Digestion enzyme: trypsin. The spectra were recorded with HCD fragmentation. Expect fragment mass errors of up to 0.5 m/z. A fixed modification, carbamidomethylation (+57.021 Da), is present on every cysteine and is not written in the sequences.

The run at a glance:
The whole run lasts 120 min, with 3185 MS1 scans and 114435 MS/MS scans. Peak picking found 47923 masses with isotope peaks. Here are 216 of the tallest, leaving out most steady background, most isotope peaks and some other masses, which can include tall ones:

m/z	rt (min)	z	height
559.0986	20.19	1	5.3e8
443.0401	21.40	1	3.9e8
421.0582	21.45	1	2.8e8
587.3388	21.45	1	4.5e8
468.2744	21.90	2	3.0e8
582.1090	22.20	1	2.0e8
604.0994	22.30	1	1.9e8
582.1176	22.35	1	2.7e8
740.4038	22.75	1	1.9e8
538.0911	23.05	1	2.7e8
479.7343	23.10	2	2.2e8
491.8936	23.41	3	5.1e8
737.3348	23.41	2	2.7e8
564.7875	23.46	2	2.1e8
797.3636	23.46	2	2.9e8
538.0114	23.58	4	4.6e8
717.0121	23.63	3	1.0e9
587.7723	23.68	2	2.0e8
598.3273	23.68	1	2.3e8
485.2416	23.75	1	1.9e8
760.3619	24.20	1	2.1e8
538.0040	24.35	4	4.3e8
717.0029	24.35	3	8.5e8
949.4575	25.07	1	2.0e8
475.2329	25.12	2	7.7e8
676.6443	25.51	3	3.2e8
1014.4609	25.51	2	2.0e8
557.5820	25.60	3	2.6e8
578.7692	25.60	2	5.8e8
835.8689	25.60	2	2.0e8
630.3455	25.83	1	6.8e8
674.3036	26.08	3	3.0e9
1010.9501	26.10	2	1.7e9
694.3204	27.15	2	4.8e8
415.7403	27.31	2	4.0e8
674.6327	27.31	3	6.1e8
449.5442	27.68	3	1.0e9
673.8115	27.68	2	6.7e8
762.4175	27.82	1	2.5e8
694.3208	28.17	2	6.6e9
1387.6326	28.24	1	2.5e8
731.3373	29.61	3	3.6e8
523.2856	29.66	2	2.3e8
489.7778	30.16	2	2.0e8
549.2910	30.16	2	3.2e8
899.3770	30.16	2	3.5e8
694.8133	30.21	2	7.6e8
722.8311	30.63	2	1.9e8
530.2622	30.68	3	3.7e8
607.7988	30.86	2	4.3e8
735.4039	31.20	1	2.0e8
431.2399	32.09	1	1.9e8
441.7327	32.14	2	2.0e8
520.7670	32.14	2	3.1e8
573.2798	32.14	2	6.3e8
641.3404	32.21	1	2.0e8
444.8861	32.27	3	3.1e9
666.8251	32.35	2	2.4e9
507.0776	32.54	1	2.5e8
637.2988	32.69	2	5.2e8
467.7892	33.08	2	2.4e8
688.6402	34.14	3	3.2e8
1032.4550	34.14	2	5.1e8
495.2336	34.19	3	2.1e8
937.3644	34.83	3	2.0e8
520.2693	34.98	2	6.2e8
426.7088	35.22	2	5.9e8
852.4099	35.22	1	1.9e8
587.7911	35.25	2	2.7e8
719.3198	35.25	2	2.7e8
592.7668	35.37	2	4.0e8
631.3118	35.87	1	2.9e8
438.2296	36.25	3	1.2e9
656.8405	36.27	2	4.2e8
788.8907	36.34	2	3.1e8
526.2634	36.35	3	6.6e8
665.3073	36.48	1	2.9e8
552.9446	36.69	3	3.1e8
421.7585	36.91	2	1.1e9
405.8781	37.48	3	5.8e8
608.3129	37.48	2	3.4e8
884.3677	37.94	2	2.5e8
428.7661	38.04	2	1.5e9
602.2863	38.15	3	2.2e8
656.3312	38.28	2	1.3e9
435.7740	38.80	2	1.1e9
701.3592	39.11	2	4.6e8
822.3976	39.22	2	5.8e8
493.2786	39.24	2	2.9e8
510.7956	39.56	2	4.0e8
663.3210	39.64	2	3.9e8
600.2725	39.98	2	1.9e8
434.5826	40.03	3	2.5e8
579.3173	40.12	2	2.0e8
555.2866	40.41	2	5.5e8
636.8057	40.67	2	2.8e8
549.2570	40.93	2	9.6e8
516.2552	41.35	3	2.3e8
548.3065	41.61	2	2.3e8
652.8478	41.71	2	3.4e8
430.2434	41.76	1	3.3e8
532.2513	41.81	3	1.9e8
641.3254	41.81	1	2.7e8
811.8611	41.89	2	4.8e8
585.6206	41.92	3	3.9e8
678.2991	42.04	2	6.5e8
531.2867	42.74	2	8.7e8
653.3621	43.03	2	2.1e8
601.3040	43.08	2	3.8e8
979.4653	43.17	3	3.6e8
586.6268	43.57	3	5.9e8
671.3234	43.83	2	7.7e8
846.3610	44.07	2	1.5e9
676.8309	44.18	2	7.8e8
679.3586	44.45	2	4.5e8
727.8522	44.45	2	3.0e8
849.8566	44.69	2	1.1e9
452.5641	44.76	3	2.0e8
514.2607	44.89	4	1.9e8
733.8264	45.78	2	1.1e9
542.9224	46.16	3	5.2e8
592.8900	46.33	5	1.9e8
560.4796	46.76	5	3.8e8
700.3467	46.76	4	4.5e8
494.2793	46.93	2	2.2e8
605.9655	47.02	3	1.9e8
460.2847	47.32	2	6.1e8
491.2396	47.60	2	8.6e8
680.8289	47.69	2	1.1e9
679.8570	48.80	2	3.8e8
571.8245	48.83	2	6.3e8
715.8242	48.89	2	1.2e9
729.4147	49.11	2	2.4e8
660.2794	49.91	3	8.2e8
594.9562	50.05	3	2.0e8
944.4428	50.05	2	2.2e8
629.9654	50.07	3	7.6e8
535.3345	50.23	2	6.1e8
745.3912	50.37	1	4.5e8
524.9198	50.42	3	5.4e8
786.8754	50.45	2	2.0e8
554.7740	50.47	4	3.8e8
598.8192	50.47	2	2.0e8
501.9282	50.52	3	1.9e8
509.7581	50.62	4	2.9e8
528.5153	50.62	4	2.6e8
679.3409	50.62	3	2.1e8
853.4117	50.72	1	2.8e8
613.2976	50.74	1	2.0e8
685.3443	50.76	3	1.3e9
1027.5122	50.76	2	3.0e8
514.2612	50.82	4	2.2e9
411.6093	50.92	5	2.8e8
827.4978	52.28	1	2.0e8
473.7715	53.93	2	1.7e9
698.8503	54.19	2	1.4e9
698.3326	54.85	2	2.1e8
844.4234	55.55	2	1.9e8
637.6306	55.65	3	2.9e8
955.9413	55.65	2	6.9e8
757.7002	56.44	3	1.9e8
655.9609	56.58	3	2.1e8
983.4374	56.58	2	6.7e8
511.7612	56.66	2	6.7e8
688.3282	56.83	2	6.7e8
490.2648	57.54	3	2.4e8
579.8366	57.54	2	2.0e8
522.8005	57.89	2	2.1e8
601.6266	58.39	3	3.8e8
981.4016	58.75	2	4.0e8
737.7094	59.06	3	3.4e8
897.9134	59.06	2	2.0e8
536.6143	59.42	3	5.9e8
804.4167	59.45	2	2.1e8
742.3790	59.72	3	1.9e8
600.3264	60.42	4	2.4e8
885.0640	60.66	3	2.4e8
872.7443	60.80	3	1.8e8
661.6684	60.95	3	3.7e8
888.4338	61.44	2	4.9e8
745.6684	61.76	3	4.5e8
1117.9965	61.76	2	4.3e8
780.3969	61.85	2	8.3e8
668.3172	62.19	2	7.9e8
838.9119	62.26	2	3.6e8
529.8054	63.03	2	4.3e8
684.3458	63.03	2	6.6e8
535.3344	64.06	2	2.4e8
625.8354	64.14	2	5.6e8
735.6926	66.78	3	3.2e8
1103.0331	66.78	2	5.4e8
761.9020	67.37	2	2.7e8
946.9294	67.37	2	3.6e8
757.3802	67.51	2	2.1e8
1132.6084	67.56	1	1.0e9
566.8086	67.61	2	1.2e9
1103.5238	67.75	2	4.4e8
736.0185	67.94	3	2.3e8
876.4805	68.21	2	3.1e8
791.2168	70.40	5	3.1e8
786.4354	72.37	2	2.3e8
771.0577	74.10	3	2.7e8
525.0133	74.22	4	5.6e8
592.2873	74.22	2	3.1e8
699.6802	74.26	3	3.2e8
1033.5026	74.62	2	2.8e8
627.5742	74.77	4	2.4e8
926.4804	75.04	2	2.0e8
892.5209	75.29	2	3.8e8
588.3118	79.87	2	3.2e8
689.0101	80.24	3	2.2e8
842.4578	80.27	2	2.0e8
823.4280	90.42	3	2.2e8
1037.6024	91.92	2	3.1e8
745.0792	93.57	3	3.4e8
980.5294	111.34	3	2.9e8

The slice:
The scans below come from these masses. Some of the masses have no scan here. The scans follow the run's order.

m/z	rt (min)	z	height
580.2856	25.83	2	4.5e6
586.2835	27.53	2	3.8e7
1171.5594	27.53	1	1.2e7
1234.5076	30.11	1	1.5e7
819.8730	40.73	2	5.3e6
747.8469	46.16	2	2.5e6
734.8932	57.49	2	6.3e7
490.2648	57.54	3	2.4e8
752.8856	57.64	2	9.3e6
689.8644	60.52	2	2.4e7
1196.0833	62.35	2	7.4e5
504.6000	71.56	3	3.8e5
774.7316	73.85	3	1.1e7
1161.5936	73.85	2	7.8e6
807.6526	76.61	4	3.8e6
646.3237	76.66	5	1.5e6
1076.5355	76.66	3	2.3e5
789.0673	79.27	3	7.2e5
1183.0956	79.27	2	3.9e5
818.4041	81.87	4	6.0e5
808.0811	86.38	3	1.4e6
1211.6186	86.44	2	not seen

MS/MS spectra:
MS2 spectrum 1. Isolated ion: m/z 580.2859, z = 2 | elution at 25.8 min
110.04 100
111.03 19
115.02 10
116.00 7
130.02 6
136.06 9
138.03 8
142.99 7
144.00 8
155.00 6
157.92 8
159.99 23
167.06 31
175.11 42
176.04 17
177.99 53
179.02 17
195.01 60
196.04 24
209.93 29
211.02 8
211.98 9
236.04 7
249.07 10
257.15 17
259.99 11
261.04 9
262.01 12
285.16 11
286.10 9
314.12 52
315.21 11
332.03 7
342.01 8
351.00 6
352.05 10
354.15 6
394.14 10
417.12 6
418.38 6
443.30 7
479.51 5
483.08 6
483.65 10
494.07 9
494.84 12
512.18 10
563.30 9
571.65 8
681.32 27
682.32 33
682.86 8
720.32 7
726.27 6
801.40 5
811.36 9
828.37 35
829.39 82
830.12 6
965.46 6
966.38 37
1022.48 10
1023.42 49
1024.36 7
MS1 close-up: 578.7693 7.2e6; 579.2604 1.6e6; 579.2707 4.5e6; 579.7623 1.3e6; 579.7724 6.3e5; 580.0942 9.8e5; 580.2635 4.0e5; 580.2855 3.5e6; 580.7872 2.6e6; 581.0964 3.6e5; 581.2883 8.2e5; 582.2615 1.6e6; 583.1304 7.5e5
Peptide call: HGHFTYIER (99%)
Assignments:
110.04 100 ?
111.03 19 ?
115.02 10 ?
116.00 7 ?
130.02 6 ?
136.06 9 imm. Y
138.03 8 ?
142.99 7 ?
144.00 8 ?
155.00 6 ?
157.92 8 ?
159.99 23 ?
167.06 31 a(2)+
175.11 42 y(1)+
176.04 17 ?
177.99 53 ?
179.02 17 ?
195.01 60 b(2)+
196.04 24 ?
209.93 29 ?
211.02 8 ?
211.98 9 ?
236.04 7 ?
249.07 10 ?
257.15 17 ?
259.99 11 ?
261.04 9 ?
262.01 12 ?
285.16 11 ?
286.10 9 ?
314.12 52 b(3)-H2O+
315.21 11 ?
332.03 7 b(3)+
342.01 8 ?
351.00 6 ?
352.05 10 ?
354.15 6 ?
394.14 10 ?
417.12 6 y(3)+
418.38 6 ?
443.30 7 ?
479.51 5 ?
483.08 6 ?
483.65 10 ?
494.07 9 ?
494.84 12 ?
512.18 10 y(8)++
563.30 9 ?
571.65 8 ?
681.32 27 y(5)+
682.32 33 ?
682.86 8 ?
720.32 7 ?
726.27 6 b(6)-NH3+
801.40 5 ?
811.36 9 y(6)-NH3+
828.37 35 y(6)+
829.39 82 ?
830.12 6 ?
965.46 6 y(7)+
966.38 37 ?
1022.48 10 y(8)+
1023.42 49 ?
1024.36 7 ?

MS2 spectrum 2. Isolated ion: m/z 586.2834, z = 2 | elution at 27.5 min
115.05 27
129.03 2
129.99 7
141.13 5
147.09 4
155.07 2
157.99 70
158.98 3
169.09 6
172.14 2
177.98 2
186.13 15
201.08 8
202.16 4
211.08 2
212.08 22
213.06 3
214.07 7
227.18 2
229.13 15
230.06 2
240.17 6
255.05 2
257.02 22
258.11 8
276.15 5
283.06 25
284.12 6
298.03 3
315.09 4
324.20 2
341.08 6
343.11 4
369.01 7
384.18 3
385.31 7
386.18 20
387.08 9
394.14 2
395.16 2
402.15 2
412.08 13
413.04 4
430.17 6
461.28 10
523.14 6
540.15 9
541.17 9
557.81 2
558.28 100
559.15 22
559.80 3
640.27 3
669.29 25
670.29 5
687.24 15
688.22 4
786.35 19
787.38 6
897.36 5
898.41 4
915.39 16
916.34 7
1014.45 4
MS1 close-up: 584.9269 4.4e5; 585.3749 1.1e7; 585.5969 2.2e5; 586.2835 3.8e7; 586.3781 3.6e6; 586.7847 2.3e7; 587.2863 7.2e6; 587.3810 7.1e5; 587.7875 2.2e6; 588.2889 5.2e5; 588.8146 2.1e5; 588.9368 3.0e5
Peptide call: (carb)-NVEVEPGQEK (85%)
Assignments:
115.05 27 ?
129.03 2 y(1)-H2O+
129.99 7 ?
141.13 5 ?
147.09 4 y(1)+
155.07 2 ?
157.99 70 b(1)+
158.98 3 ?
169.09 6 ?
172.14 2 ?
177.98 2 ?
186.13 15 ?
201.08 8 ?
202.16 4 ?
211.08 2 ?
212.08 22 ?
213.06 3 ?
214.07 7 ?
227.18 2 ?
229.13 15 a(2)+
230.06 2 ?
240.17 6 b(2)-NH3+
255.05 2 ?
257.02 22 b(2)+
258.11 8 ?
276.15 5 y(2)+
283.06 25 ?
284.12 6 ?
298.03 3 ?
315.09 4 ?
324.20 2 ?
341.08 6 ?
343.11 4 ?
369.01 7 b(3)-NH3+
384.18 3 ?
385.31 7 ?
386.18 20 b(3)+ or y(3)-H2O+
387.08 9 ?
394.14 2 ?
395.16 2 ?
402.15 2 ?
412.08 13 ?
413.04 4 ?
430.17 6 ?
461.28 10 y(4)+
523.14 6 ?
540.15 9 y(5)-H2O+
541.17 9 ?
557.81 2 ?
558.28 100 y(5)+
559.15 22 y(5)+ 13C
559.80 3 ?
640.27 3 ?
669.29 25 y(6)-H2O+
670.29 5 ?
687.24 15 y(6)+
688.22 4 y(6)+ 13C
786.35 19 y(7)+
787.38 6 y(7)+ 13C
897.36 5 y(8)-H2O+
898.41 4 ?
915.39 16 y(8)+
916.34 7 y(8)+ 13C
1014.45 4 y(9)+

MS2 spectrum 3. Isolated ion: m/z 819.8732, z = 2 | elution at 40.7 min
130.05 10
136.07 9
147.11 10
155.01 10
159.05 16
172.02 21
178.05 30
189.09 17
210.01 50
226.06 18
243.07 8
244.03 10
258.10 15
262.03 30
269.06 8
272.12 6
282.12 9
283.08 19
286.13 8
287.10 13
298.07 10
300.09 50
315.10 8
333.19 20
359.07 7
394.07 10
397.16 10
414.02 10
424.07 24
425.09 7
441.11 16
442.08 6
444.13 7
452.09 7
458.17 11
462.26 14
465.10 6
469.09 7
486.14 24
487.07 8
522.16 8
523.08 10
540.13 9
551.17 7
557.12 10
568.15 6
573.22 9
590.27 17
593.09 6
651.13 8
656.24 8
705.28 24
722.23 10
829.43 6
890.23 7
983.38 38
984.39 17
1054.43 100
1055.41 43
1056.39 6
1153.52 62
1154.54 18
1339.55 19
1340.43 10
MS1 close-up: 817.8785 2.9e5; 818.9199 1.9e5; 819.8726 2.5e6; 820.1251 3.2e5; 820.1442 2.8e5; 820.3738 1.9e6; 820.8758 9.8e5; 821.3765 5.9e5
Peptide call: GNQWVAYDDQESVK (99%)
Assignments:
130.05 10 y(1)-NH3+
136.07 9 imm. Y
147.11 10 y(1)+
155.01 10 b(2)-NH3+
159.05 16 imm. W
172.02 21 b(2)+
178.05 30 ?
189.09 17 ?
210.01 50 ?
226.06 18 ?
243.07 8 ?
244.03 10 ?
258.10 15 ?
262.03 30 ?
269.06 8 ?
272.12 6 a(3)+
282.12 9 b(3)-H2O+
283.08 19 b(3)-NH3+
286.13 8 ?
287.10 13 ?
298.07 10 ?
300.09 50 b(3)+
315.10 8 y(3)-H2O+
333.19 20 y(3)+
359.07 7 ?
394.07 10 ?
397.16 10 ?
414.02 10 ?
424.07 24 ?
425.09 7 ?
441.11 16 ?
442.08 6 ?
444.13 7 y(4)-H2O+
452.09 7 ?
458.17 11 a(4)+
462.26 14 y(4)+
465.10 6 ?
469.09 7 b(4)-NH3+
486.14 24 b(4)+
487.07 8 b(4)+ 13C
522.16 8 ?
523.08 10 ?
540.13 9 ?
551.17 7 ?
557.12 10 ?
568.15 6 b(5)-NH3+
573.22 9 y(5)-NH3+
590.27 17 y(5)+
593.09 6 ?
651.13 8 ?
656.24 8 b(6)+
705.28 24 y(6)+
722.23 10 ?
829.43 6 ?
890.23 7 ?
983.38 38 y(8)+
984.39 17 y(8)+ 13C
1054.43 100 y(9)+
1055.41 43 y(9)+ 13C
1056.39 6 ?
1153.52 62 y(10)+
1154.54 18 y(10)+ 13C
1339.55 19 y(11)+
1340.43 10 y(11)+ 13C

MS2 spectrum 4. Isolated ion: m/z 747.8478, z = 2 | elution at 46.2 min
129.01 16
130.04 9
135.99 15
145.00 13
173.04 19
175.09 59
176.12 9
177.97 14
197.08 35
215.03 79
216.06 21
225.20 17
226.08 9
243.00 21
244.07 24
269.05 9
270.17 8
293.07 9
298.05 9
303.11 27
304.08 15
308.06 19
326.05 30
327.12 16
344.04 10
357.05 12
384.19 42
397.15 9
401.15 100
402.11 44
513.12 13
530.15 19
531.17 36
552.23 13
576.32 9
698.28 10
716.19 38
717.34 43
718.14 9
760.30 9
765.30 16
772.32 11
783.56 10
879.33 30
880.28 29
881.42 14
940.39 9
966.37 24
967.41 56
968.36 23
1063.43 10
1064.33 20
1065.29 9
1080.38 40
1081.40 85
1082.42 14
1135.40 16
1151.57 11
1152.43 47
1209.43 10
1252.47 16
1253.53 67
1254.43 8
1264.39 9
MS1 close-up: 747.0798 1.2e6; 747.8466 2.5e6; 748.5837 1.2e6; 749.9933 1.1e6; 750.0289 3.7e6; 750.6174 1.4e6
Peptide call: ELTANSYWEPER (99%)
Assignments:
129.01 16 ?
130.04 9 ?
135.99 15 imm. Y
145.00 13 ?
173.04 19 ?
175.09 59 y(1)+
176.12 9 ?
177.97 14 ?
197.08 35 ?
215.03 79 a(2)+
216.06 21 ?
225.20 17 ?
226.08 9 ?
243.00 21 b(2)+
244.07 24 ?
269.05 9 ?
270.17 8 ?
293.07 9 ?
298.05 9 ?
303.11 27 ?
304.08 15 y(2)+
308.06 19 ?
326.05 30 b(3)-H2O+
327.12 16 ?
344.04 10 b(3)+
357.05 12 ?
384.19 42 ?
397.15 9 b(4)-H2O+
401.15 100 y(3)+
402.11 44 ?
513.12 13 y(4)-NH3+
530.15 19 y(4)+
531.17 36 ?
552.23 13 ?
576.32 9 y(9)++
698.28 10 y(5)-H2O+
716.19 38 y(5)+
717.34 43 ?
718.14 9 ?
760.30 9 ?
765.30 16 ?
772.32 11 ?
783.56 10 ?
879.33 30 y(6)+
880.28 29 ?
881.42 14 ?
940.39 9 ?
966.37 24 y(7)+
967.41 56 ?
968.36 23 ?
1063.43 10 y(8)-NH3+
1064.33 20 ?
1065.29 9 ?
1080.38 40 y(8)+
1081.40 85 ?
1082.42 14 ?
1135.40 16 ?
1151.57 11 y(9)+
1152.43 47 ?
1209.43 10 ?
1252.47 16 y(10)+
1253.53 67 ?
1254.43 8 ?
1264.39 9 ?

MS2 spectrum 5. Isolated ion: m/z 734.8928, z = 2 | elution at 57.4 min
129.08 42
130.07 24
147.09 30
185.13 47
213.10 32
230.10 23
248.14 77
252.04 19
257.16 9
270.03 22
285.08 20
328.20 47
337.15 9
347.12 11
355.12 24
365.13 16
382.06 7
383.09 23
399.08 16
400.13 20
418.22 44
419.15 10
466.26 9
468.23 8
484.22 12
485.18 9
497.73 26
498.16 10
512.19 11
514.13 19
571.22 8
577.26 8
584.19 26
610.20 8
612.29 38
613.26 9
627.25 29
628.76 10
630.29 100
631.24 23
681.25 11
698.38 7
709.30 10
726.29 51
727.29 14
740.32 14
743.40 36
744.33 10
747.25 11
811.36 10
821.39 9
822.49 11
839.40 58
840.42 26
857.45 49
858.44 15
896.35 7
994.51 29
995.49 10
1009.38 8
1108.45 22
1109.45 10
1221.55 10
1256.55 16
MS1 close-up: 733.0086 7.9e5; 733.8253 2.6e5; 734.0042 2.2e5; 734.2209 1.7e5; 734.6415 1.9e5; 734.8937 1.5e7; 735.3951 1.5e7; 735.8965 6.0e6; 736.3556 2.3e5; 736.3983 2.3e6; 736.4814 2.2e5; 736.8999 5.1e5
Peptide call: VLDFHNLPDGITK (99%)
Assignments:
129.08 42 y(1)-H2O+
130.07 24 ?
147.09 30 y(1)+
185.13 47 a(2)+
213.10 32 b(2)+
230.10 23 y(2)-H2O+
248.14 77 y(2)+
252.04 19 ?
257.16 9 ?
270.03 22 ?
285.08 20 ?
328.20 47 b(3)+
337.15 9 ?
347.12 11 ?
355.12 24 ?
365.13 16 ?
382.06 7 ?
383.09 23 ?
399.08 16 ?
400.13 20 ?
418.22 44 y(4)+
419.15 10 y(4)+ 13C
466.26 9 ?
468.23 8 ?
484.22 12 ?
485.18 9 ?
497.73 26 y(9)++
498.16 10 ?
512.19 11 ?
514.13 19 ?
571.22 8 y(10)++
577.26 8 ?
584.19 26 ?
610.20 8 ?
612.29 38 b(5)+
613.26 9 ?
627.25 29 ?
628.76 10 y(11)++
630.29 100 y(6)+
631.24 23 y(6)+ 13C
681.25 11 ?
698.38 7 a(6)+
709.30 10 b(6)-NH3+
726.29 51 ?
727.29 14 ?
740.32 14 ?
743.40 36 y(7)+
744.33 10 y(7)+ 13C
747.25 11 ?
811.36 10 ?
821.39 9 b(7)-H2O+
822.49 11 b(7)-NH3+
839.40 58 b(7)+
840.42 26 ?
857.45 49 y(8)+
858.44 15 y(8)+ 13C
896.35 7 ?
994.51 29 y(9)+
995.49 10 y(9)+ 13C
1009.38 8 ?
1108.45 22 b(10)+
1109.45 10 b(10)+ 13C
1221.55 10 b(11)+
1256.55 16 y(11)+

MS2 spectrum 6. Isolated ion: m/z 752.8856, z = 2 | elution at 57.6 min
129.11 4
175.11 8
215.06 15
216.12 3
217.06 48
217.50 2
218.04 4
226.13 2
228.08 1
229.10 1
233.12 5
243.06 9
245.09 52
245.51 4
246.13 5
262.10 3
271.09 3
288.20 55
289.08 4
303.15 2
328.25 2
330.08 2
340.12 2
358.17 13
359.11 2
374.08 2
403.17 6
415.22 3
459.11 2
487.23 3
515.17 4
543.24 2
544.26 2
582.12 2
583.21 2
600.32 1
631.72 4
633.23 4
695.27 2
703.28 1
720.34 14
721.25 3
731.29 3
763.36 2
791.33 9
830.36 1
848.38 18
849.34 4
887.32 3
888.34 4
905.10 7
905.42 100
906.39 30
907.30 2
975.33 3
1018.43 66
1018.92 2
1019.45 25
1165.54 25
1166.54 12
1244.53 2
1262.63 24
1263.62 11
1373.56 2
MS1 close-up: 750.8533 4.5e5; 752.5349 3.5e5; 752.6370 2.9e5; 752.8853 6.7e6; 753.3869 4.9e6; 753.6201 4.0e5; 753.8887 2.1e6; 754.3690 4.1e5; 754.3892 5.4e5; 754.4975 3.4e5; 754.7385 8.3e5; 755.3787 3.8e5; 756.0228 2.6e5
Peptide call: IEPFLGGASTEDLR (99%)
Assignments:
129.11 4 ?
175.11 8 y(1)+
215.06 15 a(2)+
216.12 3 ?
217.06 48 ?
217.50 2 ?
218.04 4 ?
226.13 2 ?
228.08 1 ?
229.10 1 ?
233.12 5 ?
243.06 9 b(2)+
245.09 52 ?
245.51 4 ?
246.13 5 ?
262.10 3 ?
271.09 3 y(2)-NH3+
288.20 55 y(2)+
289.08 4 ?
303.15 2 ?
328.25 2 ?
330.08 2 ?
340.12 2 b(3)+
358.17 13 ?
359.11 2 ?
374.08 2 ?
403.17 6 y(3)+
415.22 3 ?
459.11 2 ?
487.23 3 b(4)+
515.17 4 y(4)-NH3+
543.24 2 ?
544.26 2 ?
582.12 2 ?
583.21 2 ?
600.32 1 b(5)+
631.72 4 y(12)++
633.23 4 y(5)+
695.27 2 ?
703.28 1 ?
720.34 14 y(6)+
721.25 3 y(6)+ 13C
731.29 3 ?
763.36 2 ?
791.33 9 y(7)+
830.36 1 y(8)-H2O+
848.38 18 y(8)+
849.34 4 y(8)+ 13C
887.32 3 y(9)-H2O+
888.34 4 y(9)-NH3+
905.10 7 ?
905.42 100 y(9)+
906.39 30 y(9)+ 13C
907.30 2 ?
975.33 3 ?
1018.43 66 y(10)+
1018.92 2 ?
1019.45 25 ?
1165.54 25 y(11)+
1166.54 12 y(11)+ 13C
1244.53 2 ?
1262.63 24 y(12)+
1263.62 11 y(12)+ 13C
1373.56 2 ?

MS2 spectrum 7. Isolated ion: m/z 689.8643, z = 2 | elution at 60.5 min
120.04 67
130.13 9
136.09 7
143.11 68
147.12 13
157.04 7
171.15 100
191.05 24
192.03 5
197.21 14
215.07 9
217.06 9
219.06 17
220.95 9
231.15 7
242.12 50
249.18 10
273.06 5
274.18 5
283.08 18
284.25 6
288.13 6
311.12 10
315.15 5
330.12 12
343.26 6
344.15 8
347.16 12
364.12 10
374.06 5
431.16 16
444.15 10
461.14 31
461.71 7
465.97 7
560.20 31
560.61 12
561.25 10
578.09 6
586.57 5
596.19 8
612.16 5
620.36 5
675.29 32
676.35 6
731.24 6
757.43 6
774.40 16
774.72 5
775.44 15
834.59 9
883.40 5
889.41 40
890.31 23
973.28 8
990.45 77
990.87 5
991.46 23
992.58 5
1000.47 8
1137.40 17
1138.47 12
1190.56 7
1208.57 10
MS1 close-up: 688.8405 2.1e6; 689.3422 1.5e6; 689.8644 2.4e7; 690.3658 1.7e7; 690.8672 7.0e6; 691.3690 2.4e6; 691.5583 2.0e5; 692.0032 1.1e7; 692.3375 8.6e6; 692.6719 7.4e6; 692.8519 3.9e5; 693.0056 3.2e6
Peptide call: GLAFTDVDVNSIK (99%)
Assignments:
120.04 67 imm. F
130.13 9 y(1)-NH3+
136.09 7 ?
143.11 68 a(2)+
147.12 13 y(1)+
157.04 7 ?
171.15 100 b(2)+
191.05 24 ?
192.03 5 ?
197.21 14 ?
215.07 9 ?
217.06 9 ?
219.06 17 ?
220.95 9 ?
231.15 7 ?
242.12 50 b(3)+
249.18 10 ?
273.06 5 ?
274.18 5 ?
283.08 18 ?
284.25 6 ?
288.13 6 ?
311.12 10 ?
315.15 5 ?
330.12 12 y(3)-NH3+
343.26 6 ?
344.15 8 ?
347.16 12 y(3)+
364.12 10 ?
374.06 5 ?
431.16 16 ?
444.15 10 y(4)-NH3+
461.14 31 y(4)+
461.71 7 ?
465.97 7 ?
560.20 31 y(5)+
560.61 12 ?
561.25 10 ?
578.09 6 ?
586.57 5 ?
596.19 8 ?
612.16 5 ?
620.36 5 ?
675.29 32 y(6)+
676.35 6 ?
731.24 6 ?
757.43 6 y(7)-NH3+
774.40 16 y(7)+
774.72 5 ?
775.44 15 ?
834.59 9 ?
883.40 5 ?
889.41 40 y(8)+
890.31 23 y(8)+ 13C
973.28 8 ?
990.45 77 y(9)+
990.87 5 ?
991.46 23 ?
992.58 5 ?
1000.47 8 ?
1137.40 17 y(10)+
1138.47 12 y(10)+ 13C
1190.56 7 y(11)-H2O+
1208.57 10 y(11)+

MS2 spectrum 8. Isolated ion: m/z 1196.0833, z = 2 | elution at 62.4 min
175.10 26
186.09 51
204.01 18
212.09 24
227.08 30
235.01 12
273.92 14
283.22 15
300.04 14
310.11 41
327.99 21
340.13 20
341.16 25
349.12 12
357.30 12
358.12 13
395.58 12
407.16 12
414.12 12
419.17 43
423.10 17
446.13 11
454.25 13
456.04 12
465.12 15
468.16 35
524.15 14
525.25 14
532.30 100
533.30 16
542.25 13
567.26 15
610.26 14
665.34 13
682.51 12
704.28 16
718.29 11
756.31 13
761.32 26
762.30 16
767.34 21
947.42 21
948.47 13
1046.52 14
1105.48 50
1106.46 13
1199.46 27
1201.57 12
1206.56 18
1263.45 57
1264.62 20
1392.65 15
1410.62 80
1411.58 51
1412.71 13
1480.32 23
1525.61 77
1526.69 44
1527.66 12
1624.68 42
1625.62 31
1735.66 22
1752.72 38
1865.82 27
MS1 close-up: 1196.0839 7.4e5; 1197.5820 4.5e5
Peptide call: GKNPELQVDFGTGTGEGGDIPFR (99%)
Assignments:
175.10 26 y(1)+
186.09 51 b(2)+
204.01 18 ?
212.09 24 ?
227.08 30 ?
235.01 12 ?
273.92 14 ?
283.22 15 b(3)-NH3+
300.04 14 b(3)+
310.11 41 ?
327.99 21 ?
340.13 20 ?
341.16 25 ?
349.12 12 ?
357.30 12 ?
358.12 13 ?
395.58 12 ?
407.16 12 ?
414.12 12 ?
419.17 43 y(3)+
423.10 17 ?
446.13 11 ?
454.25 13 ?
456.04 12 ?
465.12 15 ?
468.16 35 ?
524.15 14 ?
525.25 14 ?
532.30 100 y(4)+
533.30 16 y(4)+ 13C
542.25 13 ?
567.26 15 ?
610.26 14 ?
665.34 13 ?
682.51 12 ?
704.28 16 y(6)+
718.29 11 ?
756.31 13 ?
761.32 26 y(7)+
762.30 16 y(7)+ 13C
767.34 21 b(7)+
947.42 21 y(9)+
948.47 13 y(9)+ 13C
1046.52 14 y(20)++
1105.48 50 y(11)+
1106.46 13 y(11)+ 13C
1199.46 27 ?
1201.57 12 ?
1206.56 18 y(12)+
1263.45 57 y(13)+
1264.62 20 y(13)+ 13C
1392.65 15 y(14)-H2O+
1410.62 80 y(14)+
1411.58 51 y(14)+ 13C
1412.71 13 ?
1480.32 23 ?
1525.61 77 y(15)+
1526.69 44 y(15)+ 13C
1527.66 12 ?
1624.68 42 y(16)+
1625.62 31 y(16)+ 13C
1735.66 22 y(17)-NH3+
1752.72 38 y(17)+
1865.82 27 y(18)+

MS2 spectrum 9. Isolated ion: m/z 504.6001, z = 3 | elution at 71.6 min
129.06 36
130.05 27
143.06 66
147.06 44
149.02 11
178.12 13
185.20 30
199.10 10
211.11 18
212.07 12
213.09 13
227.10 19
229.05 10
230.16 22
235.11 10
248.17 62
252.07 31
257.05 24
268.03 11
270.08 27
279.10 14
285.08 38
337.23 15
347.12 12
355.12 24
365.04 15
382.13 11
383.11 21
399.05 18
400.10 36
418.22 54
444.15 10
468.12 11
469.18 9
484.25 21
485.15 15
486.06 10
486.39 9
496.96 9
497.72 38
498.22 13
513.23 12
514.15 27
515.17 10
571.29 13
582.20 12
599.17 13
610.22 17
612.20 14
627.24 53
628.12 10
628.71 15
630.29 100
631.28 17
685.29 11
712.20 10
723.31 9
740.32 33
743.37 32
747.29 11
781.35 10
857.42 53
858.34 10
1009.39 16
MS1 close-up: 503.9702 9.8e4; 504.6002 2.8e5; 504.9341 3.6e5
Compared with scan 5, the neutral mass is about 43.01 Da heavier. Shared peaks include scan 5's y(2)+, y(4)+, y(6)+, y(7)+, y(8)+, y(9)++, y(10)++ and y(11)++.
Peptide call: (carb)-VLDFHNLPDGITK (80%)
Assignments:
129.06 36 y(1)-H2O+
130.05 27 ?
143.06 66 b(1)+
147.06 44 y(1)+
149.02 11 ?
178.12 13 ?
185.20 30 ?
199.10 10 ?
211.11 18 ?
212.07 12 ?
213.09 13 ?
227.10 19 ?
229.05 10 ?
230.16 22 ?
235.11 10 ?
248.17 62 y(2)+
252.07 31 ?
257.05 24 ?
268.03 11 ?
270.08 27 ?
279.10 14 ?
285.08 38 ?
337.23 15 ?
347.12 12 ?
355.12 24 ?
365.04 15 ?
382.13 11 ?
383.11 21 ?
399.05 18 ?
400.10 36 ?
418.22 54 y(4)+
444.15 10 ?
468.12 11 ?
469.18 9 ?
484.25 21 ?
485.15 15 ?
486.06 10 ?
486.39 9 ?
496.96 9 ?
497.72 38 y(9)++
498.22 13 ?
513.23 12 ?
514.15 27 ?
515.17 10 ?
571.29 13 y(10)++
582.20 12 ?
599.17 13 ?
610.22 17 ?
612.20 14 ?
627.24 53 a(5)+
628.12 10 ?
628.71 15 y(11)++
630.29 100 y(6)+
631.28 17 y(6)+ 13C
685.29 11 y(12)++
712.20 10 ?
723.31 9 ?
740.32 33 ?
743.37 32 y(7)+
747.29 11 ?
781.35 10 ?
857.42 53 y(8)+
858.34 10 y(8)+ 13C
1009.39 16 ?

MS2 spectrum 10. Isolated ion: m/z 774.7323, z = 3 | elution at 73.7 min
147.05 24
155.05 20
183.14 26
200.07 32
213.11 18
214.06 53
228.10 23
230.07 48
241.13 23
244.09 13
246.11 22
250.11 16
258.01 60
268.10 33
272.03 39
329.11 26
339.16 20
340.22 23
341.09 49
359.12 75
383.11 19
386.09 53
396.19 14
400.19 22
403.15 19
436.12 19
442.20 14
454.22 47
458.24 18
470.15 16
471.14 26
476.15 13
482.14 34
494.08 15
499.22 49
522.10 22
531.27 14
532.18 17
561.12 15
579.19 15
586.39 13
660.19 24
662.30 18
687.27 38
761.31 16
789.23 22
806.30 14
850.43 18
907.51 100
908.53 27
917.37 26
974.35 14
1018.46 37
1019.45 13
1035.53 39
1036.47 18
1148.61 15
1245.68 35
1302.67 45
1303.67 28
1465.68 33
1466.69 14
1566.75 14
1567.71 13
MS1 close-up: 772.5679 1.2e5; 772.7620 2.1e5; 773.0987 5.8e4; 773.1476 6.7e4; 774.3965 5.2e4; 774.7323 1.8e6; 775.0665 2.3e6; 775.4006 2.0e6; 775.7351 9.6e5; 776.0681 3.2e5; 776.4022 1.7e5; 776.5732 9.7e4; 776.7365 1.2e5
Peptide call: GDVNIPCTYGPLQGYTQVLVK (99%)
Assignments:
147.05 24 y(1)+
155.05 20 b(2)-H2O+
183.14 26 ?
200.07 32 ?
213.11 18 ?
214.06 53 ?
228.10 23 y(2)-H2O+
230.07 48 y(4)++
241.13 23 ?
244.09 13 a(3)+
246.11 22 y(2)+
250.11 16 b(5)++
258.01 60 ?
268.10 33 ?
272.03 39 b(3)+
329.11 26 ?
339.16 20 ?
340.22 23 ?
341.09 49 y(3)-H2O+
359.12 75 y(3)+
383.11 19 ?
386.09 53 b(4)+
396.19 14 ?
400.19 22 ?
403.15 19 ?
436.12 19 ?
442.20 14 ?
454.22 47 y(8)++
458.24 18 y(4)+
470.15 16 ?
471.14 26 a(5)+
476.15 13 ?
482.14 34 b(5)-NH3+
494.08 15 ?
499.22 49 b(5)+
522.10 22 ?
531.27 14 ?
532.18 17 ?
561.12 15 ?
579.19 15 ?
586.39 13 y(5)+
660.19 24 ?
662.30 18 ?
687.27 38 y(6)+
761.31 16 ?
789.23 22 ?
806.30 14 ?
850.43 18 y(7)+
907.51 100 y(8)+
908.53 27 y(8)+ 13C
917.37 26 ?
974.35 14 ?
1018.46 37 y(9)-NH3+
1019.45 13 y(9)-NH3+ 13C
1035.53 39 y(9)+
1036.47 18 y(9)+ 13C
1148.61 15 y(10)+
1245.68 35 y(11)+
1302.67 45 y(12)+
1303.67 28 y(12)+ 13C
1465.68 33 y(13)+
1466.69 14 y(13)+ 13C
1566.75 14 y(14)+
1567.71 13 y(14)+ 13C

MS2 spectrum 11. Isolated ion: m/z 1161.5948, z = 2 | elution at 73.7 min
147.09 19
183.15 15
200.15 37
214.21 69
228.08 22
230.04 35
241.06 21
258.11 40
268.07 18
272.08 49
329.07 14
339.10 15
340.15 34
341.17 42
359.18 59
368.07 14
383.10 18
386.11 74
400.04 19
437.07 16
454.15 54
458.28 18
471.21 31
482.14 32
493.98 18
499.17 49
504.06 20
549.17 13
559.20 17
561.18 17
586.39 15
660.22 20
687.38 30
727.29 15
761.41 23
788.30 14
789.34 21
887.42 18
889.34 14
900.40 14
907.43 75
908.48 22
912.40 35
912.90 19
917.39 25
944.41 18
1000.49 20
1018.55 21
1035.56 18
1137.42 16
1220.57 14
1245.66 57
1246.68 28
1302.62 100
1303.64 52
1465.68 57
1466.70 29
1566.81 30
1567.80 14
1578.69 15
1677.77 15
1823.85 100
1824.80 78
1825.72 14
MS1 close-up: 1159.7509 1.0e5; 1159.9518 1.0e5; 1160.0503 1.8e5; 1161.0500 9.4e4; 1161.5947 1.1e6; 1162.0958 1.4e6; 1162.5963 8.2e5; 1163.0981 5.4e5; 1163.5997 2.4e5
Same neutral mass as scan 10, in a different charge state and at about the same time. The peaks in common include that scan's y(5)+, y(6)+, y(8)+, y(9)+, y(11)+, y(12)+, y(13)+ and y(14)+.
Peptide call: GDVNIPCTYGPLQGYTQVLVK (99%)
Assignments:
147.09 19 y(1)+
183.15 15 ?
200.15 37 ?
214.21 69 ?
228.08 22 y(2)-H2O+
230.04 35 ?
241.06 21 ?
258.11 40 ?
268.07 18 ?
272.08 49 b(3)+
329.07 14 ?
339.10 15 ?
340.15 34 ?
341.17 42 y(3)-H2O+
359.18 59 y(3)+
368.07 14 b(4)-H2O+
383.10 18 ?
386.11 74 b(4)+
400.04 19 ?
437.07 16 ?
454.15 54 ?
458.28 18 y(4)+
471.21 31 a(5)+
482.14 32 b(5)-NH3+
493.98 18 ?
499.17 49 b(5)+
504.06 20 ?
549.17 13 ?
559.20 17 ?
561.18 17 ?
586.39 15 y(5)+
660.22 20 ?
687.38 30 y(6)+
727.29 15 ?
761.41 23 ?
788.30 14 ?
789.34 21 ?
887.42 18 ?
889.34 14 ?
900.40 14 ?
907.43 75 y(8)+
908.48 22 y(8)+ 13C
912.40 35 y(16)++
912.90 19 ?
917.39 25 ?
944.41 18 ?
1000.49 20 ?
1018.55 21 y(9)-NH3+
1035.56 18 y(9)+
1137.42 16 ?
1220.57 14 ?
1245.66 57 y(11)+
1246.68 28 y(11)+ 13C
1302.62 100 y(12)+
1303.64 52 y(12)+ 13C
1465.68 57 y(13)+
1466.70 29 y(13)+ 13C
1566.81 30 y(14)+
1567.80 14 y(14)+ 13C
1578.69 15 ?
1677.77 15 ?
1823.85 100 y(16)+
1824.80 78 y(16)+ 13C
1825.72 14 ?

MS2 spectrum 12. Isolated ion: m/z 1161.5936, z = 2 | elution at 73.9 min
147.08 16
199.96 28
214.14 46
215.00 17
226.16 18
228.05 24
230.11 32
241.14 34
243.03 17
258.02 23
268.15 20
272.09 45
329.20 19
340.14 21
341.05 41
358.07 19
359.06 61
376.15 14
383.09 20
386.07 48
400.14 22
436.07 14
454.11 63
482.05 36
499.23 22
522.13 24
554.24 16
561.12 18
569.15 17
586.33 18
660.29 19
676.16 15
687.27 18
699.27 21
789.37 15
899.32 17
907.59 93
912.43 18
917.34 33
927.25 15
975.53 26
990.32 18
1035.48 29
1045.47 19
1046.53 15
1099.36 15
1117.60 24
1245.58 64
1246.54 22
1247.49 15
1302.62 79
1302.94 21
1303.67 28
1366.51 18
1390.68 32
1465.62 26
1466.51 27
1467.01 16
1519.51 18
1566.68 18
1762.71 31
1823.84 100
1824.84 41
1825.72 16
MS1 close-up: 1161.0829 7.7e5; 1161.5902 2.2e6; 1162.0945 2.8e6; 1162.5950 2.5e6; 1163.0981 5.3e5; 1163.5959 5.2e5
The same precursor as scan 11 and at about the same time. The peaks in common include scan 11's y(8)+, y(9)+, y(11)+, y(12)+, y(13)+, y(14)+, y(16)+ and y(16)++.
Peptide call: GDVNIPCTYGPLQGYTQVLVK (99%)
Assignments:
147.08 16 y(1)+
199.96 28 ?
214.14 46 ?
215.00 17 ?
226.16 18 ?
228.05 24 y(2)-H2O+
230.11 32 ?
241.14 34 ?
243.03 17 ?
258.02 23 ?
268.15 20 ?
272.09 45 b(3)+
329.20 19 ?
340.14 21 ?
341.05 41 ?
358.07 19 a(4)+
359.06 61 y(3)+
376.15 14 ?
383.09 20 ?
386.07 48 b(4)+
400.14 22 ?
436.07 14 ?
454.11 63 ?
482.05 36 b(5)-NH3+
499.23 22 b(5)+
522.13 24 ?
554.24 16 ?
561.12 18 ?
569.15 17 ?
586.33 18 y(5)+
660.29 19 ?
676.16 15 ?
687.27 18 y(6)+
699.27 21 ?
789.37 15 ?
899.32 17 ?
907.59 93 y(8)+
912.43 18 y(16)++
917.34 33 ?
927.25 15 ?
975.53 26 ?
990.32 18 ?
1035.48 29 y(9)+
1045.47 19 ?
1046.53 15 ?
1099.36 15 ?
1117.60 24 ?
1245.58 64 y(11)+
1246.54 22 y(11)+ 13C
1247.49 15 ?
1302.62 79 y(12)+
1302.94 21 ?
1303.67 28 ?
1366.51 18 ?
1390.68 32 ?
1465.62 26 y(13)+
1466.51 27 y(13)+ 13C
1467.01 16 ?
1519.51 18 ?
1566.68 18 y(14)+
1762.71 31 ?
1823.84 100 y(16)+
1824.84 41 y(16)+ 13C
1825.72 16 ?

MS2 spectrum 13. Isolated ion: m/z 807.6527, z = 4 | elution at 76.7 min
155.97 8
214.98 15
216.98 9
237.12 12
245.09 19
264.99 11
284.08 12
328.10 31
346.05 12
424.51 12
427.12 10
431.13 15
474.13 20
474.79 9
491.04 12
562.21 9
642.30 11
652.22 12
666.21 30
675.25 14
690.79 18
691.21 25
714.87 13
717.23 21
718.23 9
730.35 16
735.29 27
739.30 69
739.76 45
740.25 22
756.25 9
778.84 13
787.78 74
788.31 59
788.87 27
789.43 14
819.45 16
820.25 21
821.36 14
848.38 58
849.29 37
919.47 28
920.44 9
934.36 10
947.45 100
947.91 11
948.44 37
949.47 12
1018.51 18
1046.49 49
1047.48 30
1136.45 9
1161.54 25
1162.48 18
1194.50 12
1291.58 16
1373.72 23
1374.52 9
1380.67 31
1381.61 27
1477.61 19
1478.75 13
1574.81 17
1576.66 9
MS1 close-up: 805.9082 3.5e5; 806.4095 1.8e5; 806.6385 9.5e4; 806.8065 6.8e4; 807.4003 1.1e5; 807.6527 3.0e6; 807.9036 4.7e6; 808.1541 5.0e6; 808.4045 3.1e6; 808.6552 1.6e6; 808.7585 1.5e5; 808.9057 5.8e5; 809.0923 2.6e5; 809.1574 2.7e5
Peptide call: RPCFSSLVVDETYVPPPFSDDKFIFHK (99%)
Assignments:
155.97 8 ?
214.98 15 ?
216.98 9 ?
237.12 12 b(2)-NH3+
245.09 19 ?
264.99 11 ?
284.08 12 y(2)+
328.10 31 ?
346.05 12 ?
424.51 12 ?
427.12 10 ?
431.13 15 y(3)+
474.13 20 b(8)++
474.79 9 ?
491.04 12 ?
562.21 9 ?
642.30 11 y(10)++
652.22 12 ?
666.21 30 ?
675.25 14 ?
690.79 18 y(11)++
691.21 25 ?
714.87 13 ?
717.23 21 b(6)-H2O+
718.23 9 ?
730.35 16 ?
735.29 27 b(6)+
739.30 69 y(12)++
739.76 45 ?
740.25 22 ?
756.25 9 ?
778.84 13 y(13)-H2O++
787.78 74 y(13)++
788.31 59 ?
788.87 27 ?
789.43 14 ?
819.45 16 y(6)+
820.25 21 ?
821.36 14 ?
848.38 58 b(7)+
849.29 37 b(7)+ 13C
919.47 28 a(8)+ or y(15)++
920.44 9 ?
934.36 10 y(7)+
947.45 100 b(8)+
947.91 11 ?
948.44 37 ?
949.47 12 ?
1018.51 18 a(9)+ or y(26)-H2O+++
1046.49 49 b(9)+ or b(18)++
1047.48 30 ?
1136.45 9 y(9)+
1161.54 25 b(10)+
1162.48 18 b(10)+ 13C
1194.50 12 ?
1291.58 16 ?
1373.72 23 b(12)-H2O+
1374.52 9 b(12)-H2O+ 13C
1380.67 31 y(11)+
1381.61 27 y(11)+ 13C
1477.61 19 y(12)+
1478.75 13 y(12)+ 13C
1574.81 17 y(13)+
1576.66 9 ?

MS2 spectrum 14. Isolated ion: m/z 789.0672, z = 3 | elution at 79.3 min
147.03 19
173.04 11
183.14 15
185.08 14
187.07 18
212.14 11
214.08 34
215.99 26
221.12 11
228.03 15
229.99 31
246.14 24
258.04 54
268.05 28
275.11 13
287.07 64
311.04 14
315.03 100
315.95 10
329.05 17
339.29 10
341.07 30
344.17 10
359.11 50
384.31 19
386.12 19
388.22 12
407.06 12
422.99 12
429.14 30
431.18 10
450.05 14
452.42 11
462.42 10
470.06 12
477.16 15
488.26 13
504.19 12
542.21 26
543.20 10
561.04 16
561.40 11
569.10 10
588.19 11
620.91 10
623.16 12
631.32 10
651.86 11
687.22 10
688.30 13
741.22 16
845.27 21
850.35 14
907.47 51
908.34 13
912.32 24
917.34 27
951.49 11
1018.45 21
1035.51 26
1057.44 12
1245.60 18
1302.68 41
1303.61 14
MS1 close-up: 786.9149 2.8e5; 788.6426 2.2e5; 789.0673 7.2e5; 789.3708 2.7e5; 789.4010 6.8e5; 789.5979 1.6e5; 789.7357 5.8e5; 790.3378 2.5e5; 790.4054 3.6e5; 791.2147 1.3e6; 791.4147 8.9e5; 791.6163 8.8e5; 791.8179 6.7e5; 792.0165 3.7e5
Compared with scan 10, the neutral mass is about 43.00 Da heavier. Shared peaks include that scan's y(1)+, y(2)+, y(3)+, y(7)+, y(8)+, y(9)+, y(11)+ and y(12)+. Shifted by that mass: that scan's b(3)+ to 315.03, b(4)+ to 429.14, b(5)+ to 542.21.
Peptide call: (carb)-GDVNIPCTYGPLQGYTQVLVK (85%)
Assignments:
147.03 19 y(1)+
173.04 11 ?
183.14 15 ?
185.08 14 ?
187.07 18 ?
212.14 11 ?
214.08 34 ?
215.99 26 b(2)+
221.12 11 ?
228.03 15 ?
229.99 31 ?
246.14 24 y(2)+
258.04 54 ?
268.05 28 ?
275.11 13 ?
287.07 64 a(3)+
311.04 14 ?
315.03 100 b(3)+
315.95 10 ?
329.05 17 ?
339.29 10 ?
341.07 30 ?
344.17 10 y(6)++
359.11 50 y(3)+
384.31 19 ?
386.12 19 ?
388.22 12 ?
407.06 12 ?
422.99 12 ?
429.14 30 b(4)+
431.18 10 ?
450.05 14 ?
452.42 11 ?
462.42 10 ?
470.06 12 ?
477.16 15 ?
488.26 13 ?
504.19 12 ?
542.21 26 b(5)+
543.20 10 b(5)+ 13C
561.04 16 ?
561.40 11 ?
569.10 10 ?
588.19 11 ?
620.91 10 ?
623.16 12 y(11)++
631.32 10 ?
651.86 11 y(12)++
687.22 10 ?
688.30 13 ?
741.22 16 ?
845.27 21 ?
850.35 14 y(7)+
907.47 51 y(8)+
908.34 13 y(8)+ 13C
912.32 24 y(16)++
917.34 27 ?
951.49 11 ?
1018.45 21 y(9)-NH3+
1035.51 26 y(9)+
1057.44 12 ?
1245.60 18 y(11)+
1302.68 41 y(12)+
1303.61 14 y(12)+ 13C

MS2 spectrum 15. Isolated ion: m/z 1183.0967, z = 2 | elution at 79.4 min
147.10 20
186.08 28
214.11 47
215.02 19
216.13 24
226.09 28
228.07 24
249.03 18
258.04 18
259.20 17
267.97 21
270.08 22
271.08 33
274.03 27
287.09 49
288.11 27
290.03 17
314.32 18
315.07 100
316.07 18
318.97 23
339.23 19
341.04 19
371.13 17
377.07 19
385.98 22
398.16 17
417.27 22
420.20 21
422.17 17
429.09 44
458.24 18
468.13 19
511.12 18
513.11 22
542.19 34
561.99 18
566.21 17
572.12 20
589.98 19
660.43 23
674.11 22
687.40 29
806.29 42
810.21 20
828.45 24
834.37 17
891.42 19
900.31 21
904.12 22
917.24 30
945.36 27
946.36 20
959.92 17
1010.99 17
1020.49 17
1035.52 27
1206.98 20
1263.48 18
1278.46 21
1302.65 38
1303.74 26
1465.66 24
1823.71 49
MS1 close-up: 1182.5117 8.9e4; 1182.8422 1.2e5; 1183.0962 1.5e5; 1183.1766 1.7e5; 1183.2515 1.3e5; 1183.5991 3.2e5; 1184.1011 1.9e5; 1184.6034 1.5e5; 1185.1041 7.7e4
Same neutral mass as scan 14, at another charge and at about the same time. The peaks in common include scan 14's b(2)+, b(3)+, b(4)+, b(5)+, y(1)+, y(9)+ and y(12)+.
Peptide call: (carb)-GDVNIPCTYGPLQGYTQVLVK (90%)
Assignments:
147.10 20 y(1)+
186.08 28 ?
214.11 47 ?
215.02 19 ?
216.13 24 b(2)+
226.09 28 ?
228.07 24 y(2)-H2O+
249.03 18 ?
258.04 18 ?
259.20 17 ?
267.97 21 ?
270.08 22 ?
271.08 33 ?
274.03 27 ?
287.09 49 a(3)+
288.11 27 ?
290.03 17 ?
314.32 18 ?
315.07 100 b(3)+
316.07 18 ?
318.97 23 ?
339.23 19 ?
341.04 19 ?
371.13 17 ?
377.07 19 ?
385.98 22 ?
398.16 17 ?
417.27 22 ?
420.20 21 ?
422.17 17 ?
429.09 44 b(4)+
458.24 18 y(4)+
468.13 19 ?
511.12 18 ?
513.11 22 ?
542.19 34 b(5)+
561.99 18 ?
566.21 17 ?
572.12 20 ?
589.98 19 ?
660.43 23 ?
674.11 22 ?
687.40 29 y(6)+
806.29 42 ?
810.21 20 ?
828.45 24 ?
834.37 17 ?
891.42 19 ?
900.31 21 b(8)+
904.12 22 ?
917.24 30 ?
945.36 27 ?
946.36 20 ?
959.92 17 y(17)-H2O++
1010.99 17 ?
1020.49 17 ?
1035.52 27 y(9)+
1206.98 20 ?
1263.48 18 ?
1278.46 21 ?
1302.65 38 y(12)+
1303.74 26 y(12)+ 13C
1465.66 24 y(13)+
1823.71 49 y(16)+

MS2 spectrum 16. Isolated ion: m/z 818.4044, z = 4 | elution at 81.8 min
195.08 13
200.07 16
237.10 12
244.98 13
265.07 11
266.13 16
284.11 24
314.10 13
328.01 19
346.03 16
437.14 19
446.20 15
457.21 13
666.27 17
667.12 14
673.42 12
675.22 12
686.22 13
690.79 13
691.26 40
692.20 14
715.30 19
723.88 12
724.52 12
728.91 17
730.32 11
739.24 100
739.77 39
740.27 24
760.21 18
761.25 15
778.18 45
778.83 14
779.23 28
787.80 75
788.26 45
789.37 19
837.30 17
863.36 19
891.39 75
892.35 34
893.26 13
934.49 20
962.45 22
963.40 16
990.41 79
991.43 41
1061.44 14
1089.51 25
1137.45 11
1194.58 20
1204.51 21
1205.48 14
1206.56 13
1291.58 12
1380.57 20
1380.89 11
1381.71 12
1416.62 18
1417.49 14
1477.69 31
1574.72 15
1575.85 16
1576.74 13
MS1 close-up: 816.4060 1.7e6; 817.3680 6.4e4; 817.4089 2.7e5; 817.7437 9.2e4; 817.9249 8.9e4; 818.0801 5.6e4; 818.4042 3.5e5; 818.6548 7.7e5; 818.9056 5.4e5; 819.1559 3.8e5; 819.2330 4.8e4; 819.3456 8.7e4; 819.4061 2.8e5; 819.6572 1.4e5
Compared with scan 13, the neutral mass is about 43.01 Da heavier. Recurring here: that scan's y(2)+, y(7)+, y(11)+, y(11)++, y(12)+, y(12)++, y(13)+ and y(13)++. Shifted by that mass: that scan's b(6)+ to 778.18, b(7)+ to 891.39, b(8)+ to 990.41, b(10)+ to 1204.51.
Peptide call: (carb)-RPCFSSLVVDETYVPPPFSDDKFIFHK (80%)
Assignments:
195.08 13 ?
200.07 16 b(1)+
237.10 12 ?
244.98 13 ?
265.07 11 ?
266.13 16 y(2)-H2O+
284.11 24 y(2)+
314.10 13 ?
328.01 19 ?
346.03 16 b(5)++ or y(5)++
437.14 19 ?
446.20 15 b(7)++
457.21 13 b(3)+
666.27 17 ?
667.12 14 ?
673.42 12 ?
675.22 12 ?
686.22 13 ?
690.79 13 y(11)++
691.26 40 b(5)+ or y(5)+
692.20 14 ?
715.30 19 ?
723.88 12 ?
724.52 12 ?
728.91 17 ?
730.32 11 ?
739.24 100 y(12)++
739.77 39 ?
740.27 24 ?
760.21 18 b(6)-H2O+
761.25 15 ?
778.18 45 b(6)+
778.83 14 y(13)-H2O++
779.23 28 ?
787.80 75 y(13)++
788.26 45 ?
789.37 19 ?
837.30 17 y(14)++
863.36 19 a(7)+
891.39 75 b(7)+
892.35 34 b(7)+ 13C
893.26 13 ?
934.49 20 y(7)+
962.45 22 a(8)+
963.40 16 ?
990.41 79 b(8)+
991.43 41 b(8)+ 13C
1061.44 14 ?
1089.51 25 b(9)+
1137.45 11 ?
1194.58 20 ?
1204.51 21 b(10)+
1205.48 14 b(10)+ 13C
1206.56 13 ?
1291.58 12 ?
1380.57 20 y(11)+
1380.89 11 ?
1381.71 12 ?
1416.62 18 b(12)-H2O+
1417.49 14 b(12)-H2O+ 13C
1477.69 31 y(12)+
1574.72 15 y(13)+
1575.85 16 y(13)+ 13C
1576.74 13 ?

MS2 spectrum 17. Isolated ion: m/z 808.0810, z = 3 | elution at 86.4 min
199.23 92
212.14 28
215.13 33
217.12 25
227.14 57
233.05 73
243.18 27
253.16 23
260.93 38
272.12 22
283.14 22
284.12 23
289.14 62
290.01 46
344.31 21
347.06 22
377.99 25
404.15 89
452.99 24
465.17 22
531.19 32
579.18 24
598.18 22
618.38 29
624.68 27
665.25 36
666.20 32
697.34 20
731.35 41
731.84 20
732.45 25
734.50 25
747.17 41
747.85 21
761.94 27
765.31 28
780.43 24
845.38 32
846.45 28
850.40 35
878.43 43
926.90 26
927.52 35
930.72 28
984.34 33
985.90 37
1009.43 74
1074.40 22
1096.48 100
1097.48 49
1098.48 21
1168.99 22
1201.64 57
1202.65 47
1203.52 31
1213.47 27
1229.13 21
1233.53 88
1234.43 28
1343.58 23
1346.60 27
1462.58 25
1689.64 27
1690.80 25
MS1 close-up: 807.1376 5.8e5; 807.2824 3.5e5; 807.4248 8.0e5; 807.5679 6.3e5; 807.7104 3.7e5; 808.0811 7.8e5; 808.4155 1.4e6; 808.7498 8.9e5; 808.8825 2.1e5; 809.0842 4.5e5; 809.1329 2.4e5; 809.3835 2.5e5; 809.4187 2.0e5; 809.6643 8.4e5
Peptide call: LIFPYVDLDLHSYDLSIENR (99%)
Assignments:
199.23 92 a(2)+
212.14 28 ?
215.13 33 ?
217.12 25 ?
227.14 57 b(2)+
233.05 73 ?
243.18 27 ?
253.16 23 ?
260.93 38 ?
272.12 22 y(2)-NH3+
283.14 22 ?
284.12 23 ?
289.14 62 y(2)+
290.01 46 ?
344.31 21 ?
347.06 22 ?
377.99 25 ?
404.15 89 ?
452.99 24 ?
465.17 22 ?
531.19 32 y(4)+
579.18 24 ?
598.18 22 ?
618.38 29 y(5)+
624.68 27 ?
665.25 36 ?
666.20 32 ?
697.34 20 ?
731.35 41 y(6)+
731.84 20 y(12)++
732.45 25 ?
734.50 25 ?
747.17 41 ?
747.85 21 ?
761.94 27 ?
765.31 28 ?
780.43 24 ?
845.38 32 y(14)++
846.45 28 ?
850.40 35 ?
878.43 43 ?
926.90 26 ?
927.52 35 ?
930.72 28 ?
984.34 33 ?
985.90 37 ?
1009.43 74 y(8)+
1074.40 22 ?
1096.48 100 y(9)+
1097.48 49 y(9)+ 13C
1098.48 21 ?
1168.99 22 ?
1201.64 57 ?
1202.65 47 ?
1203.52 31 ?
1213.47 27 ?
1229.13 21 ?
1233.53 88 y(10)+
1234.43 28 y(10)+ 13C
1343.58 23 ?
1346.60 27 y(11)+
1462.58 25 ?
1689.64 27 y(14)+
1690.80 25 y(14)+ 13C

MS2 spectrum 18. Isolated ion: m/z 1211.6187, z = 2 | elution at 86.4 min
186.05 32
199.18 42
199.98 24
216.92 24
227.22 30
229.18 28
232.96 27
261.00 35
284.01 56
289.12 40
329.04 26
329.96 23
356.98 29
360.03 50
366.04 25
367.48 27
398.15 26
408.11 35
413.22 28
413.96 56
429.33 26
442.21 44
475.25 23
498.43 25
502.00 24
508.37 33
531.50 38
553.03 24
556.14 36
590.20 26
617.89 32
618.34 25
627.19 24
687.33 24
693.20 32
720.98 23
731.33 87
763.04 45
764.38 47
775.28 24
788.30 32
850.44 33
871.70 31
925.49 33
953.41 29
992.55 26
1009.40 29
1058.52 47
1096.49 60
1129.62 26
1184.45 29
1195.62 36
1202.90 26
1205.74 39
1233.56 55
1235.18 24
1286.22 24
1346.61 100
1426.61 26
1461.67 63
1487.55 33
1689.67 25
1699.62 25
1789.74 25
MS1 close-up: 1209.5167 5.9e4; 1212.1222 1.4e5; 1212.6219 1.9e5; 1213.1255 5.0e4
The same neutral mass as scan 17, in a different charge state and at about the same time. Shared peaks include scan 17's y(2)+, y(5)+, y(6)+, y(8)+, y(9)+, y(10)+, y(11)+ and y(14)+.
Peptide call: LIFPYVDLDLHSYDLSIENR (99%)
Assignments:
186.05 32 ?
199.18 42 a(2)+
199.98 24 ?
216.92 24 ?
227.22 30 b(2)+
229.18 28 ?
232.96 27 ?
261.00 35 ?
284.01 56 ?
289.12 40 y(2)+
329.04 26 ?
329.96 23 ?
356.98 29 ?
360.03 50 ?
366.04 25 ?
367.48 27 ?
398.15 26 ?
408.11 35 ?
413.22 28 ?
413.96 56 ?
429.33 26 ?
442.21 44 ?
475.25 23 ?
498.43 25 ?
502.00 24 ?
508.37 33 ?
531.50 38 ?
553.03 24 ?
556.14 36 ?
590.20 26 ?
617.89 32 ?
618.34 25 y(5)+
627.19 24 ?
687.33 24 ?
693.20 32 ?
720.98 23 ?
731.33 87 y(6)+
763.04 45 ?
764.38 47 ?
775.28 24 ?
788.30 32 ?
850.44 33 ?
871.70 31 ?
925.49 33 ?
953.41 29 ?
992.55 26 ?
1009.40 29 y(8)+
1058.52 47 b(9)-H2O+
1096.49 60 y(9)+
1129.62 26 ?
1184.45 29 ?
1195.62 36 ?
1202.90 26 prec-H2O++
1205.74 39 ?
1233.56 55 y(10)+
1235.18 24 ?
1286.22 24 ?
1346.61 100 y(11)+
1426.61 26 ?
1461.67 63 y(12)+
1487.55 33 ?
1689.67 25 y(14)+
1699.62 25 ?
1789.74 25 ?

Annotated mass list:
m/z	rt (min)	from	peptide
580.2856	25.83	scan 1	HGHFTYIER
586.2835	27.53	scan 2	(carb)-NVEVEPGQEK
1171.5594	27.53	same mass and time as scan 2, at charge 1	(carb)-NVEVEPGQEK
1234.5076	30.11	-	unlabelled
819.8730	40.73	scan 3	GNQWVAYDDQESVK
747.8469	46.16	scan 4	ELTANSYWEPER
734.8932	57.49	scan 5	VLDFHNLPDGITK
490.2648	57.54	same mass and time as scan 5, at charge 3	VLDFHNLPDGITK
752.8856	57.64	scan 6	IEPFLGGASTEDLR
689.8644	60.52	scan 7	GLAFTDVDVNSIK
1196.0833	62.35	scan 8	GKNPELQVDFGTGTGEGGDIPFR
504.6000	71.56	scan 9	(carb)-VLDFHNLPDGITK (uncertain)
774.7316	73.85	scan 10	GDVNIPCTYGPLQGYTQVLVK
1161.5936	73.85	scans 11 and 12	GDVNIPCTYGPLQGYTQVLVK
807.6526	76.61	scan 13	RPCFSSLVVDETYVPPPFSDDKFIFHK
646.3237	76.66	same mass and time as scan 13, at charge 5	RPCFSSLVVDETYVPPPFSDDKFIFHK
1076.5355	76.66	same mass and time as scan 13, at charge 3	RPCFSSLVVDETYVPPPFSDDKFIFHK
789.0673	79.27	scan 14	(carb)-GDVNIPCTYGPLQGYTQVLVK
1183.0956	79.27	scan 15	(carb)-GDVNIPCTYGPLQGYTQVLVK
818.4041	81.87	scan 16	(carb)-RPCFSSLVVDETYVPPPFSDDKFIFHK (uncertain)
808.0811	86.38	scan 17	LIFPYVDLDLHSYDLSIENR
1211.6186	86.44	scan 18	LIFPYVDLDLHSYDLSIENR